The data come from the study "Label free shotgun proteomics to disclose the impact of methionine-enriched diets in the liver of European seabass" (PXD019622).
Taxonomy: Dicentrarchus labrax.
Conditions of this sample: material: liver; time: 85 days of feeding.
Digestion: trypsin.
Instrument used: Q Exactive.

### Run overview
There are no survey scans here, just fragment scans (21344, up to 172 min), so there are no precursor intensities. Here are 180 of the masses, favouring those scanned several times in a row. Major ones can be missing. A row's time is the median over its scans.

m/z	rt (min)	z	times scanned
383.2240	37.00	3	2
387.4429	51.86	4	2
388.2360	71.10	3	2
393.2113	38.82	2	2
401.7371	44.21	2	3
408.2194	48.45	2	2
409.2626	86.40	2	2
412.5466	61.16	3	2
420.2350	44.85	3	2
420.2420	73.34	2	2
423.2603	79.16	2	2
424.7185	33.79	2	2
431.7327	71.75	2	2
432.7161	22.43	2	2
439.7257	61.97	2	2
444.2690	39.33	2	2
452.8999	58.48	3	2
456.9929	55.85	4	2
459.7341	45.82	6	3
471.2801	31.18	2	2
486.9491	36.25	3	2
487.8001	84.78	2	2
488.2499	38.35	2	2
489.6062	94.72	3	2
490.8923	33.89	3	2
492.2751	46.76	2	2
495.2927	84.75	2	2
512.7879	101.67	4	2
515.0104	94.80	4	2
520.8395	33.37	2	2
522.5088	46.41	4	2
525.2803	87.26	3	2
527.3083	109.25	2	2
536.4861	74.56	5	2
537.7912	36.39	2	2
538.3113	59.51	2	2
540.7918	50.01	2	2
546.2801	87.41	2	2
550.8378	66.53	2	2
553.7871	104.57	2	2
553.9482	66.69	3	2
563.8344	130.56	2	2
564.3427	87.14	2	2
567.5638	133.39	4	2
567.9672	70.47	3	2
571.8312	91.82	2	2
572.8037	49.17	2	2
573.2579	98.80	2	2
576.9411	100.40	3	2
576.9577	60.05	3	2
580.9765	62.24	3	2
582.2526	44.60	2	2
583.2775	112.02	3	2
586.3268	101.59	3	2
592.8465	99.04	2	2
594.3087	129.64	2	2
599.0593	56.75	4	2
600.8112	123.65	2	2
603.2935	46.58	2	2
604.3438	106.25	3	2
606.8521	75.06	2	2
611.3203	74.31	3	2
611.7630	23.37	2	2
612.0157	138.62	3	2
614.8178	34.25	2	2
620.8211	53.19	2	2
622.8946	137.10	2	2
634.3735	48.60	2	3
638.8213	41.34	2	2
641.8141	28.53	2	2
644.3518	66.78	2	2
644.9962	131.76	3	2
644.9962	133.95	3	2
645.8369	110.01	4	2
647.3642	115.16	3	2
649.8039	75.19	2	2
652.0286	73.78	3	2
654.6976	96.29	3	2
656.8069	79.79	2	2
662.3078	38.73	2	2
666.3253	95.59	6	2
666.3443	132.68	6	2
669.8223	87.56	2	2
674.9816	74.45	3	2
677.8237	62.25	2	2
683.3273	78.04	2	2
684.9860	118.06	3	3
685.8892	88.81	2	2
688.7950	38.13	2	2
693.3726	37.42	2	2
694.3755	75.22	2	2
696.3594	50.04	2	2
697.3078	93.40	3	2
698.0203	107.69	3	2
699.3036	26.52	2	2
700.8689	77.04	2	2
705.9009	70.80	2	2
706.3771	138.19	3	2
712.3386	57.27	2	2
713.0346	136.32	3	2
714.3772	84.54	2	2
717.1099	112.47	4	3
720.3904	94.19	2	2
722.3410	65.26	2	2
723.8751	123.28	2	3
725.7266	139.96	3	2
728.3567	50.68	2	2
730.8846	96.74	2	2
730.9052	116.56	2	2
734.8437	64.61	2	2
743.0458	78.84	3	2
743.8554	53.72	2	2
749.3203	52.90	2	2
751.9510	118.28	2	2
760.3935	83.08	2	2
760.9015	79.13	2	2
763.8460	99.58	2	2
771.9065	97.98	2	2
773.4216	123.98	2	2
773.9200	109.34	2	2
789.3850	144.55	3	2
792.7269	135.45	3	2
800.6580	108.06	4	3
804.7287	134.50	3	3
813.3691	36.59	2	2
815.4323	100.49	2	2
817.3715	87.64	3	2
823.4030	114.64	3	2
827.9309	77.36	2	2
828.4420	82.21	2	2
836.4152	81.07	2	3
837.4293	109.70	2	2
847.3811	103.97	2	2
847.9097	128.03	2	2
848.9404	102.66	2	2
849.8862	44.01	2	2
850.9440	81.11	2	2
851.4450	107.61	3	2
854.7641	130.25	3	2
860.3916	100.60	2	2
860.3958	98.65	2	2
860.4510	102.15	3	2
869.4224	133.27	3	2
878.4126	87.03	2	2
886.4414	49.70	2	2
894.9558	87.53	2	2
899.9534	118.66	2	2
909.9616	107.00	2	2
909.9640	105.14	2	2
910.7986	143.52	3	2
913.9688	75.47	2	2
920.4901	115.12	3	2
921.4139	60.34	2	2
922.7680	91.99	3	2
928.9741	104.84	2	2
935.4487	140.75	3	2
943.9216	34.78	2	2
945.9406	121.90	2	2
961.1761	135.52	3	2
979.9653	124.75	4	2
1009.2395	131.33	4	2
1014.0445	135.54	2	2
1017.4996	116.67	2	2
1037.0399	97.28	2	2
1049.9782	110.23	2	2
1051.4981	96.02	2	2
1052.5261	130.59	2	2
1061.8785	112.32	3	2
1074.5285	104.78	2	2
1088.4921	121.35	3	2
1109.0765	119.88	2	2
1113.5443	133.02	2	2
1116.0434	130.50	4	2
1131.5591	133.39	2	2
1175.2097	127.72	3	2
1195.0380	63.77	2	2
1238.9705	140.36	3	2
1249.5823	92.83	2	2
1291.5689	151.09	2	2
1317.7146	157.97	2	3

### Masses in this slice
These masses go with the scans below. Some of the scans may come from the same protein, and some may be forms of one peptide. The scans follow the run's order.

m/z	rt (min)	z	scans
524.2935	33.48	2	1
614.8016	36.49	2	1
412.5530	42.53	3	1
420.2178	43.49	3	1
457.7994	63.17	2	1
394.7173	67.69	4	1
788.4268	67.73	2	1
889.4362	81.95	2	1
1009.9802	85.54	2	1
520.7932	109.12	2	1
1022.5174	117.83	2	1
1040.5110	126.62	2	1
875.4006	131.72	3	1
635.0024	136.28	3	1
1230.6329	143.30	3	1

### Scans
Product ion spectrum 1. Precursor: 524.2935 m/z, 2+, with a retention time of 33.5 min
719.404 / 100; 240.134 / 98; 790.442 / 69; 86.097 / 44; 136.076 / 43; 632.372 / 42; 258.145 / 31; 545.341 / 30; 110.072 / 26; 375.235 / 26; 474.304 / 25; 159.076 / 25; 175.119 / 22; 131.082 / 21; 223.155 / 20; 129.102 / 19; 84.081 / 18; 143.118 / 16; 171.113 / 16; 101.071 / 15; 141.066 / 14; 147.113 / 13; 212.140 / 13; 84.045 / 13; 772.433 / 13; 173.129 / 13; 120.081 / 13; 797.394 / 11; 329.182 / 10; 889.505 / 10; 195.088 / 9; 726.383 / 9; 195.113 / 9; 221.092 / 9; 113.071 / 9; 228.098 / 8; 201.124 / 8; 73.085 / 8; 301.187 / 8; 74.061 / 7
Peak identities:
175.12,y1 +R
375.24,y3 +SI
474.30,y4 +V
545.34,y5 +A
632.37,y6 +S
719.40,y7 +S
790.44,y8 +A
889.51,y9 +V
159.08,b2 +GT
258.15,b3 +V
329.18,b4 +A
772.43,y8-H2O
141.07,b2-H2O
240.13,b3-H2O
131.08,a2
301.19,a4
143.12,internal VA-CO
171.11,internal VA
173.13,internal TV-CO
201.12,internal TV
74.06,imm. T
86.10,imm. L/I
Sequence: GTVASSAVSIR (0.99)

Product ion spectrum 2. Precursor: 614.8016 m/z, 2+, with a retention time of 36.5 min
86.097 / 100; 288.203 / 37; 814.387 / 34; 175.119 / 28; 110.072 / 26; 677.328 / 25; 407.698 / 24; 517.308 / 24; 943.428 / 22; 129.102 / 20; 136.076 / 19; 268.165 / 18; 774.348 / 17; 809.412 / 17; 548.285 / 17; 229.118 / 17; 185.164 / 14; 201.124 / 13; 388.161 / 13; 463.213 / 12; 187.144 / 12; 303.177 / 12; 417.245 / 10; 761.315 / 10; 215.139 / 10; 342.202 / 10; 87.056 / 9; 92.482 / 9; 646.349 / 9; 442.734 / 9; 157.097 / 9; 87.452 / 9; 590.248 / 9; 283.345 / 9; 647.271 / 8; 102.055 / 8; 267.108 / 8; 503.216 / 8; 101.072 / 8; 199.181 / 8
Peak identities:
175.12,y1 +R
288.20,y2 +L
417.25,y3 +E
548.29,y4 +M
677.33,y5 +E
814.39,y6 +H
407.70,y6^2
943.43,y7 +E
463.21,y7-H2O^2
268.17,b3-H2O
187.14,internal TI-CO
215.14,internal TI
267.11,internal EH
86.10,imm. L/I
102.06,imm. E
110.07,imm. H
Sequence: ATIEHEMELR (0.99)
Probable co-eluting peptide: RC[Carbamidomethyl]WSGNSNAYETIQR, 3+, precursor 614.62. Ions: y2 303.18, b3 503.22, y4 517.31, b4 590.25, y5 646.35, b5 647.27, b6 761.32, y6 809.41

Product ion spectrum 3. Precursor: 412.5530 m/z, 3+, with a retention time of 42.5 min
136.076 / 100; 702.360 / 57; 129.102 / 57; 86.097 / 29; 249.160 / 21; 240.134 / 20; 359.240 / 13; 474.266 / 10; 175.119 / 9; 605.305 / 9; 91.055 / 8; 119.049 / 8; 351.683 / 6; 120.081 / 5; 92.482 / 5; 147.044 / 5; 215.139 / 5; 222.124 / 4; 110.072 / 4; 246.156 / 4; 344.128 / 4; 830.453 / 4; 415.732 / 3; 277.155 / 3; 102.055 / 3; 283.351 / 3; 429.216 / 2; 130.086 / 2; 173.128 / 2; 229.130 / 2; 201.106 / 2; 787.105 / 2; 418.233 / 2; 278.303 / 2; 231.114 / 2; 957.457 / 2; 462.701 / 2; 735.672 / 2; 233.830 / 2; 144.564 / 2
Peak identities:
175.12,y1 +R
246.16,y2 +A
359.24,y3 +I
474.27,y4 +D
605.31,y5 +M
702.36,y6 +P
351.68,y6^2
830.45,y7 +K
415.73,y7^2
277.16,b2 +YL
229.13,y2-NH3
249.16,a2
344.13,internal PMD
86.10,imm. L/I
102.06,imm. E
136.08,imm. Y
Sequence: YLEKPMDIAR (0.99)

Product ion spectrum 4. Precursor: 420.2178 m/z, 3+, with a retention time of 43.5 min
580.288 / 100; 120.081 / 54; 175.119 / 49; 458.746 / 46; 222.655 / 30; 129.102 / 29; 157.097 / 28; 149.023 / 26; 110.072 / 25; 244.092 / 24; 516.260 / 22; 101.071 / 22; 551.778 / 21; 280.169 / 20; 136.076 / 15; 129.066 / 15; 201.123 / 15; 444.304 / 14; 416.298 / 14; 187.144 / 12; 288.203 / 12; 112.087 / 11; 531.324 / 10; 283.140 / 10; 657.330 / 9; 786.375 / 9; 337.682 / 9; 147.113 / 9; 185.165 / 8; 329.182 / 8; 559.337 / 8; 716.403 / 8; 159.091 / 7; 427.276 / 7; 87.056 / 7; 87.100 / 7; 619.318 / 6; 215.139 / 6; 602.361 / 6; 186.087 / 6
Peak identities:
175.12,y1 +R
444.30,y3 +IR
222.66,y3^2
280.17,y4^2 +D
337.68,y5^2 +D
458.75,y7^2 +LE
516.26,y8^2 +D
551.78,y9^2 +A
580.29,y10^2 +G
157.10,b2 +VG
427.28,y3-NH3
657.33,y5-NH3
786.38,y6-NH3
129.10,a2
101.07,internal GA-CO
129.07,internal GA
244.09,internal GAD
112.09,imm. R-NH3
Sequence: VGADLEDDIRR (0.99)
Probable co-eluting peptide: FPGQLNADLRK, 3+, precursor 420.24. Ions: y1 147.11, y3 416.30, y4 531.32, y5 602.36, y6 716.40

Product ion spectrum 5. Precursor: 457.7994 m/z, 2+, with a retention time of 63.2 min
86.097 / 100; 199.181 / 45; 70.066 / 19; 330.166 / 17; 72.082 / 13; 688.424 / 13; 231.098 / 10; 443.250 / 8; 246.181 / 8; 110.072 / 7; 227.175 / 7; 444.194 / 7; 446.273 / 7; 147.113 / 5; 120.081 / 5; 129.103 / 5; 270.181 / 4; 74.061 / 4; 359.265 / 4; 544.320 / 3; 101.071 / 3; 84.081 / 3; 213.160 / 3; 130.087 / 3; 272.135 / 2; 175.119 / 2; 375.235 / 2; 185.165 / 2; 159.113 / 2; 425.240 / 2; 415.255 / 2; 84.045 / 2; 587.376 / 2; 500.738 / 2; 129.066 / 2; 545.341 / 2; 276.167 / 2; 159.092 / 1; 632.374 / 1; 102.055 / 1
Peak identities:
147.11,y1 +K
246.18,y2 +V
359.27,y3 +I
587.38,y5 +EV
688.42,y6 +T
227.18,b2 +LI
129.10,y1-H2O
130.09,y1-NH3
199.18,a2
185.17,internal VI-CO
213.16,internal VI
231.10,internal TE
330.17,internal TEV
443.25,internal ITEV
72.08,imm. V
74.06,imm. T
84.05,imm. E-H2O
84.08,imm. K-NH3
86.10,imm. L/I
102.06,imm. E
Sequence: LITEVIVK (0.99)
Probable co-eluting peptide: GAPTTPLTSVAVTR, 3+, precursor 457.59. Ions: b2 129.07, y1 175.12, y2 276.17, y3 375.24, y4 446.27, y5 545.34, y6 632.37

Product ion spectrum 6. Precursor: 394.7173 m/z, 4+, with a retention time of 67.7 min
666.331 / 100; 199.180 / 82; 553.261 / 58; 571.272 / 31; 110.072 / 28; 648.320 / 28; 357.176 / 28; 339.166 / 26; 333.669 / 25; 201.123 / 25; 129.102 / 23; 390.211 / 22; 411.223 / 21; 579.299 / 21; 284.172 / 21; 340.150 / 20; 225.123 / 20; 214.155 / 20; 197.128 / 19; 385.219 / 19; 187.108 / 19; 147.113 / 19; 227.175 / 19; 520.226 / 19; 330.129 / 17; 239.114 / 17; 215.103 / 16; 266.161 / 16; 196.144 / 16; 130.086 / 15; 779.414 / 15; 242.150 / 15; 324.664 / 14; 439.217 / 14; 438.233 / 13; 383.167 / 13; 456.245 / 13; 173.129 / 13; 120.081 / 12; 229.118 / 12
Peak identities:
147.11,y1 +K
284.17,y2 +H
385.22,y3 +T
579.30,y5 +GH
666.33,y6 +S
333.67,y6^2
779.41,y7 +I
390.21,y7^2
242.15,b2 +QL
357.18,b3 +D
456.25,b4 +V
571.27,b5 +D
129.10,y1-H2O
130.09,y1-NH3
266.16,y2-H2O
648.32,y6-H2O
324.66,y6-H2O^2
225.12,b2-NH3
339.17,b3-H2O
340.15,b3-NH3
438.23,b4-H2O
439.22,b4-NH3
553.26,b5-H2O
214.16,a2
173.13,internal IS-CO
187.11,internal DV-CO
199.18,internal IL-CO
201.12,internal IS
215.10,internal DV
227.18,internal IL
229.12,internal LD
239.11,internal HT
330.13,internal DVD
383.17,internal SGHT
110.07,imm. H
Sequence: QLDVDILISGHTHK (0.99)

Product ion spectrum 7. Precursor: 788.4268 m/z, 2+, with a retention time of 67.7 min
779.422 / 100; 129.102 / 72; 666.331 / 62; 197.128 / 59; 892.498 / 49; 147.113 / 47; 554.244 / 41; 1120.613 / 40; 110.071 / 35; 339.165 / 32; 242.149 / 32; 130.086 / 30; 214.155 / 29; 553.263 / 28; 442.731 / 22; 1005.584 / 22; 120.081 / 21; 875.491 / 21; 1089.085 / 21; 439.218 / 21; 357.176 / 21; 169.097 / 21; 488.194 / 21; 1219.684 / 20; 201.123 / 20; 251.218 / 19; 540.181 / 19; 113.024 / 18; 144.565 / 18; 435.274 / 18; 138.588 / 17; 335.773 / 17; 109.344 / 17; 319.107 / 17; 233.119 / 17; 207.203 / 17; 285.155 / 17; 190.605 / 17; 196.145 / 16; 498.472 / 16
The same neutral mass as scan 6, at another charge and at about the same time. The peaks in common include scan 6's b2, b3, y1, y6 and y7.
Peak identities:
147.11,y1 +K
666.33,y6
779.42,y7 +I
892.50,y8 +L
1005.58,y9 +I
1120.61,y10 +D
1219.68,y11 +V
242.15,b2 +QL
357.18,b3 +D
129.10,y1-H2O
130.09,y1-NH3
339.17,b3-H2O
439.22,b4-NH3
553.26,b5-H2O
554.24,b5-NH3
214.16,a2
201.12,internal IS
110.07,imm. H
Sequence: QLDVDILISGHTHK (0.99)

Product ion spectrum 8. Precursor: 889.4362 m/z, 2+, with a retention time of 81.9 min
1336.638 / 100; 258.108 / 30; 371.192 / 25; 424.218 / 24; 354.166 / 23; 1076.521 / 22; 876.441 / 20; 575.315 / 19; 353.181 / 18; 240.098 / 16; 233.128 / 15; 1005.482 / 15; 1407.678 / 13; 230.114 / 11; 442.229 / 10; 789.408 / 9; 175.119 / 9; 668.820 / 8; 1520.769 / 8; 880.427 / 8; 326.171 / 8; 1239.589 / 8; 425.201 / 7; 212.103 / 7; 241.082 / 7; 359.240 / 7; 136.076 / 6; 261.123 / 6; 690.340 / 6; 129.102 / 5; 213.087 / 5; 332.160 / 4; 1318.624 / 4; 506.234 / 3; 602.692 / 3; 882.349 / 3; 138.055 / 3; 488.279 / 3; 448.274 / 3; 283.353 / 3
Peak identities:
175.12,y1 +R
359.24,y3 +AL
488.28,y4 +E
575.32,y5 +S
690.34,y6 +D
789.41,y7 +V
876.44,y8 +S
1005.48,y9 +E
1076.52,y10 +A
1239.59,y11 +Y
1336.64,y12 +P
668.82,y12^2
1407.68,y13 +A
1520.77,y14 +L
258.11,b2 +QE
371.19,b3 +L
442.23,b4 +A
1318.62,y12-H2O
240.10,b2-H2O
241.08,b2-NH3
353.18,b3-H2O
354.17,b3-NH3
424.22,b4-H2O
425.20,b4-NH3
230.11,a2
880.43,p-H2O^2
233.13,internal PY-CO
261.12,internal PY
332.16,internal APY
136.08,imm. Y
Sequence: QELAPYAESVDSEALR (0.99)

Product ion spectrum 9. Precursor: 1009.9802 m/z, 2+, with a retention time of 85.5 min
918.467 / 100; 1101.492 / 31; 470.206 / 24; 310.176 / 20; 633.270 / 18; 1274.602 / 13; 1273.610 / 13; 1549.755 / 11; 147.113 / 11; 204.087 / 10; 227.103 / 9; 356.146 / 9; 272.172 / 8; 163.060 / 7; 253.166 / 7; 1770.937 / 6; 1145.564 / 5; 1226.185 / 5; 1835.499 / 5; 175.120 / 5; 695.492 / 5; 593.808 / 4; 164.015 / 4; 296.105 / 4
Peak identities:
147.11,y1 +K
310.18,y2 +Y
470.21,y3 +C[Carbamidomethyl]
633.27,y4 +Y
1101.49,y8
918.47,b8
1273.61,b11 +PEE
1549.76,b13 +IY
253.17,b2-NH3
227.10,internal PE
356.15,internal PEE
Sequence: LREYGIADPEEIYC[Carbamidomethyl]YK (0.90)

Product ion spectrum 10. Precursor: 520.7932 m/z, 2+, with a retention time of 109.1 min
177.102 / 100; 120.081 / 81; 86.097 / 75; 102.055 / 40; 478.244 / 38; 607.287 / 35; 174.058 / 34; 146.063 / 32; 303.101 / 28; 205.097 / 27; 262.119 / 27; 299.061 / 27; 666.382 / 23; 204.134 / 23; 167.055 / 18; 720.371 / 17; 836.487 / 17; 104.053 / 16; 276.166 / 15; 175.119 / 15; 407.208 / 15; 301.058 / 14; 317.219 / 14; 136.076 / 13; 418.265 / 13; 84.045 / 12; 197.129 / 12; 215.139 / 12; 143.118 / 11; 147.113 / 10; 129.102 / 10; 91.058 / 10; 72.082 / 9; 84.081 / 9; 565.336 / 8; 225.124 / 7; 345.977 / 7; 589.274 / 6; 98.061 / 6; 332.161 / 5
Peak identities:
147.11,y1 +K
204.13,y2 +G
317.22,y3 +L
418.27,y4 +T
565.34,y5 +F
666.38,y6 +T
836.49,y8 +GL
205.10,b2 +GF
262.12,b3 +G
129.10,y1-H2O
177.10,a2
197.13,internal LT-H2O
215.14,internal LT
84.08,imm. K-NH3
86.10,imm. L/I
120.08,imm. F
Sequence: GFGLTFTLGK (0.99)

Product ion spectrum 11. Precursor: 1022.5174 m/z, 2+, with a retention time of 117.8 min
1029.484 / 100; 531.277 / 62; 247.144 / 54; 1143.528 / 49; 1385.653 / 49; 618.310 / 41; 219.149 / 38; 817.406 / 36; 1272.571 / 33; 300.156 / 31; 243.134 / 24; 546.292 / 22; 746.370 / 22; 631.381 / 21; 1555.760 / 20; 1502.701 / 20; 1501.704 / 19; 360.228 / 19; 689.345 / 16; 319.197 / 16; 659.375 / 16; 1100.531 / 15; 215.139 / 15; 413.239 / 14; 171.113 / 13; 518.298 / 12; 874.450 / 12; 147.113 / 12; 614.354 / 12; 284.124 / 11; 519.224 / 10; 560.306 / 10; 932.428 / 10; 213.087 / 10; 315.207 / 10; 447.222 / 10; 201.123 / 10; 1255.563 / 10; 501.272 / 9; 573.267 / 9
Peak identities:
147.11,y1 +K
319.20,y3 +AT
531.28,y5 +PD
618.31,y6 +S
689.35,y7 +A
746.37,y8 +G
817.41,y9 +A
932.43,y10 +D
1029.48,y11 +P
1143.53,y12 +N
1272.57,y13 +E
1385.65,y14 +L
1555.76,y16 +GI
247.14,b2 +FV
360.23,b3 +L
546.29,b5 +EG
659.38,b6 +I
219.15,a2
518.30,a5
631.38,a6
171.11,internal GI
213.09,internal PD
215.14,internal LE-CO
243.13,internal LE
284.12,internal PDA
300.16,internal LEG
413.24,internal LEGI
Sequence: FVLEGILENPDAGASPDATK (0.99)

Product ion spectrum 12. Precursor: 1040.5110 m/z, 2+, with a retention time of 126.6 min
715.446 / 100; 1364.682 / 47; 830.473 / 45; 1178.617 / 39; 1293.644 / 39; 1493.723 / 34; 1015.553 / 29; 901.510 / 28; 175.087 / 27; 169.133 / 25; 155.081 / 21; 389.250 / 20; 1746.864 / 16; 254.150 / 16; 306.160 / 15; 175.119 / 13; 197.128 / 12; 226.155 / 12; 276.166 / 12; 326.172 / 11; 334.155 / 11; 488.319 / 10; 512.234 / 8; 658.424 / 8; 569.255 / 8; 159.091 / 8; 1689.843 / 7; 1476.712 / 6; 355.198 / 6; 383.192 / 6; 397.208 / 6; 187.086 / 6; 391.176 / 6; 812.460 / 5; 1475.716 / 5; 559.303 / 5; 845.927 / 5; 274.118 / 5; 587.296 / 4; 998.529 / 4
Peak identities:
175.12,y1 +R
276.17,y2 +T
389.25,y3 +L
488.32,y4 +V
658.42,y6 +GL
715.45,y7 +G
830.47,y8 +N[Deamidated]
901.51,y9 +A
1015.55,y10 +N
1178.62,y11 +Y
1293.64,y12 +D
1364.68,y13 +A
1493.72,y14 +E
1689.84,y16 +PV
1746.86,y17 +G
334.16,b2 +FW
391.18,b3 +G
587.30,b5 +PV
812.46,y8-H2O
998.53,y10-NH3
1475.72,y14-H2O
306.16,a2
559.30,a5
155.08,internal GP
169.13,internal PV-CO
197.13,internal PV
254.15,internal GPV
326.17,internal PVE
383.19,internal GPVE
397.21,internal PVEA
512.23,internal PVEAD
159.09,imm. W
1476.71,y14-H2O iso1
Sequence: FWGPVEADYNAN[Deamidated]GGLVLTR (0.99)

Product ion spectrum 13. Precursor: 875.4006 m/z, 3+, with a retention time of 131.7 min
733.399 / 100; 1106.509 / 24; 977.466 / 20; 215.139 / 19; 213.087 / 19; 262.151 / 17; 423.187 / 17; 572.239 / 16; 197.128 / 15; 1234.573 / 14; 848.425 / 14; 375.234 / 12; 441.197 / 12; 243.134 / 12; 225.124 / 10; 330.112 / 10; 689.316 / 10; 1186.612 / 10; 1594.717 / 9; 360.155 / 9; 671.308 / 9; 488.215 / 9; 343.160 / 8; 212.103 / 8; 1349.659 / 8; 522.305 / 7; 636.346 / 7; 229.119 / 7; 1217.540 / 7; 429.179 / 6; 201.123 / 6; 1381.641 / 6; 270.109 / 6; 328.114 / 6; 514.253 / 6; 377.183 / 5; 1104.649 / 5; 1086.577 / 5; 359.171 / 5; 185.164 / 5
Peak identities:
262.15,y2 +SR
375.23,y3 +L
522.31,y4 +F
636.35,y5 +N
733.40,y6 +P
848.43,y7 +D
977.47,y8 +E
1106.51,y9 +E
1234.57,y10 +Q
1381.64,y11 +F
243.13,b2 +EI
689.32,b6
1217.54,y10-NH3
225.12,b2-H2O
441.20,b4-H2O
572.24,b5-H2O
671.31,b6-H2O
215.14,a2
201.12,internal LS
212.10,internal PN
213.09,internal DP
328.11,internal DPD
343.16,internal LND
359.17,internal PNF
360.16,internal PDF
488.22,internal PDFQ
Sequence: EIESMVLNDPDFQEEDPNFLSR (0.99)

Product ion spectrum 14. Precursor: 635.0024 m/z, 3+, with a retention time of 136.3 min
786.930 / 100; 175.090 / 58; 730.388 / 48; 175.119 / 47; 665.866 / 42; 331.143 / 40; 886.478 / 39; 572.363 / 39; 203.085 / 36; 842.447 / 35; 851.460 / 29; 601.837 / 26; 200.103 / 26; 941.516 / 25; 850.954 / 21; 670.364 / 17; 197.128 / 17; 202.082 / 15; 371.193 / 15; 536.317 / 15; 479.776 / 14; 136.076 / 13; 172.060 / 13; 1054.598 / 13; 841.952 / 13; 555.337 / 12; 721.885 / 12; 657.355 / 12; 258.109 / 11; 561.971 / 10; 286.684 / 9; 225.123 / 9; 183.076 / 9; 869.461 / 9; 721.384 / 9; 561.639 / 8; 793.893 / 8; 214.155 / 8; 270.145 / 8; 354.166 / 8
Peak identities:
175.12,y1 +R
572.36,y4 +QLR
286.68,y4^2
479.78,y8^2
536.32,y9^2 +L
601.84,y10^2 +M
665.87,y11^2 +Q
730.39,y12^2 +E
786.93,y13^2 +L
850.95,y14^2 +Q
886.48,y15^2 +A
203.09,b2 +MA
331.14,b3 +Q
555.34,y4-NH3
670.36,y5-NH3
941.52,y8-NH3
1054.60,y9-NH3
657.36,y11-NH3^2
721.38,y12-H2O^2
841.95,y14-H2O^2
842.45,y14-NH3^2
175.09,a2
200.10,internal AQ
258.11,internal EQ
371.19,internal QLE
721.89,y12-H2O^2 iso1
851.46,y14^2 iso1
Sequence: MAQLEQMLSALDQLRR (0.99)

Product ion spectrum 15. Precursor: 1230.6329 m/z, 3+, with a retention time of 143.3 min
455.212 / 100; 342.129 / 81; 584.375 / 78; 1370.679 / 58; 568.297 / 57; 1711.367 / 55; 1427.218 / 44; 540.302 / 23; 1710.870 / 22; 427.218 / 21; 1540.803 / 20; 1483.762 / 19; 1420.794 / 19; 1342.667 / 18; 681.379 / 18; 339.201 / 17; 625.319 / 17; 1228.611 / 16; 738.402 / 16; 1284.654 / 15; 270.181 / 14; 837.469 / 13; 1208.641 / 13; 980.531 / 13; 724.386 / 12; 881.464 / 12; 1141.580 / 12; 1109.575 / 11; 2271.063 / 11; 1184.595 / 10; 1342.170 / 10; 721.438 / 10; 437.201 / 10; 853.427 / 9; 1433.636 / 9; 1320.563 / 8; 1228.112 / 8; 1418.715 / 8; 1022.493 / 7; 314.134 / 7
Peak identities: nothing assigned
Sequence: no peptide assigned

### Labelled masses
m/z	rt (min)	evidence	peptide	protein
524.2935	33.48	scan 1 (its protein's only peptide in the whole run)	GTVASSAVSIR	Ig-like domain-containing protein (A0A8C4ILH5) (rests on one peptide)
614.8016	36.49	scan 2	ATIEHEMELR	atad3
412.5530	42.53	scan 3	YLEKPMDIAR	stat3
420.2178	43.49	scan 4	VGADLEDDIRR	ENOSF1
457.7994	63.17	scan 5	LITEVIVK	Myoglobin (A0A8C4ER11)
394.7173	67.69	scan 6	QLDVDILISGHTHK	vps29
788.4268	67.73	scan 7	QLDVDILISGHTHK	vps29
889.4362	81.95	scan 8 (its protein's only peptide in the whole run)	QELAPYAESVDSEALR	Apolipoprotein A-IV (A0A8C4DD04) (rests on one peptide)
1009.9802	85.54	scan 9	LREYGIADPEEIYC[Carbamidomethyl]YK	acox1
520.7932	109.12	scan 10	GFGLTFTLGK	ENOSF1
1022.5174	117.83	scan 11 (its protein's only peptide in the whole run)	FVLEGILENPDAGASPDATK	VWFA domain-containing protein (A0A8P4KMT6) (rests on one peptide)
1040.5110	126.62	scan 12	FWGPVEADYNAN[Deamidated]GGLVLTR	Myoglobin (A0A8C4ER11)
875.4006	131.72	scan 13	EIESMVLNDPDFQEEDPNFLSR	acox1
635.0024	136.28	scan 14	MAQLEQMLSALDQLRR	stat3
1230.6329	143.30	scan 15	unknown	-

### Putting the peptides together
- Scans 3 and 14: 2 peptides of Signal transducer and activator of transcription (stat3, A0A8C4HUY8). These scans cover residues 94-103 and 201-216 of its 764 residues.
- Scans 4 and 10: 2 peptides of Mitochondrial enolase superfamily member 1 (ENOSF1, E6ZJ39). These scans cover residues 48-57 and 220-230 of its 437 residues.
- Scans 5 and 12: 2 peptides of Myoglobin (mb, A0A8C4ER11). These scans cover residues 10-28 and 102-109 of its 147 residues.
- Scans 9 and 13: 2 peptides of Acyl-coenzyme A oxidase (acox1, A0A8C4HYT9). These scans cover residues 35-56 and 74-89 of its 663 residues.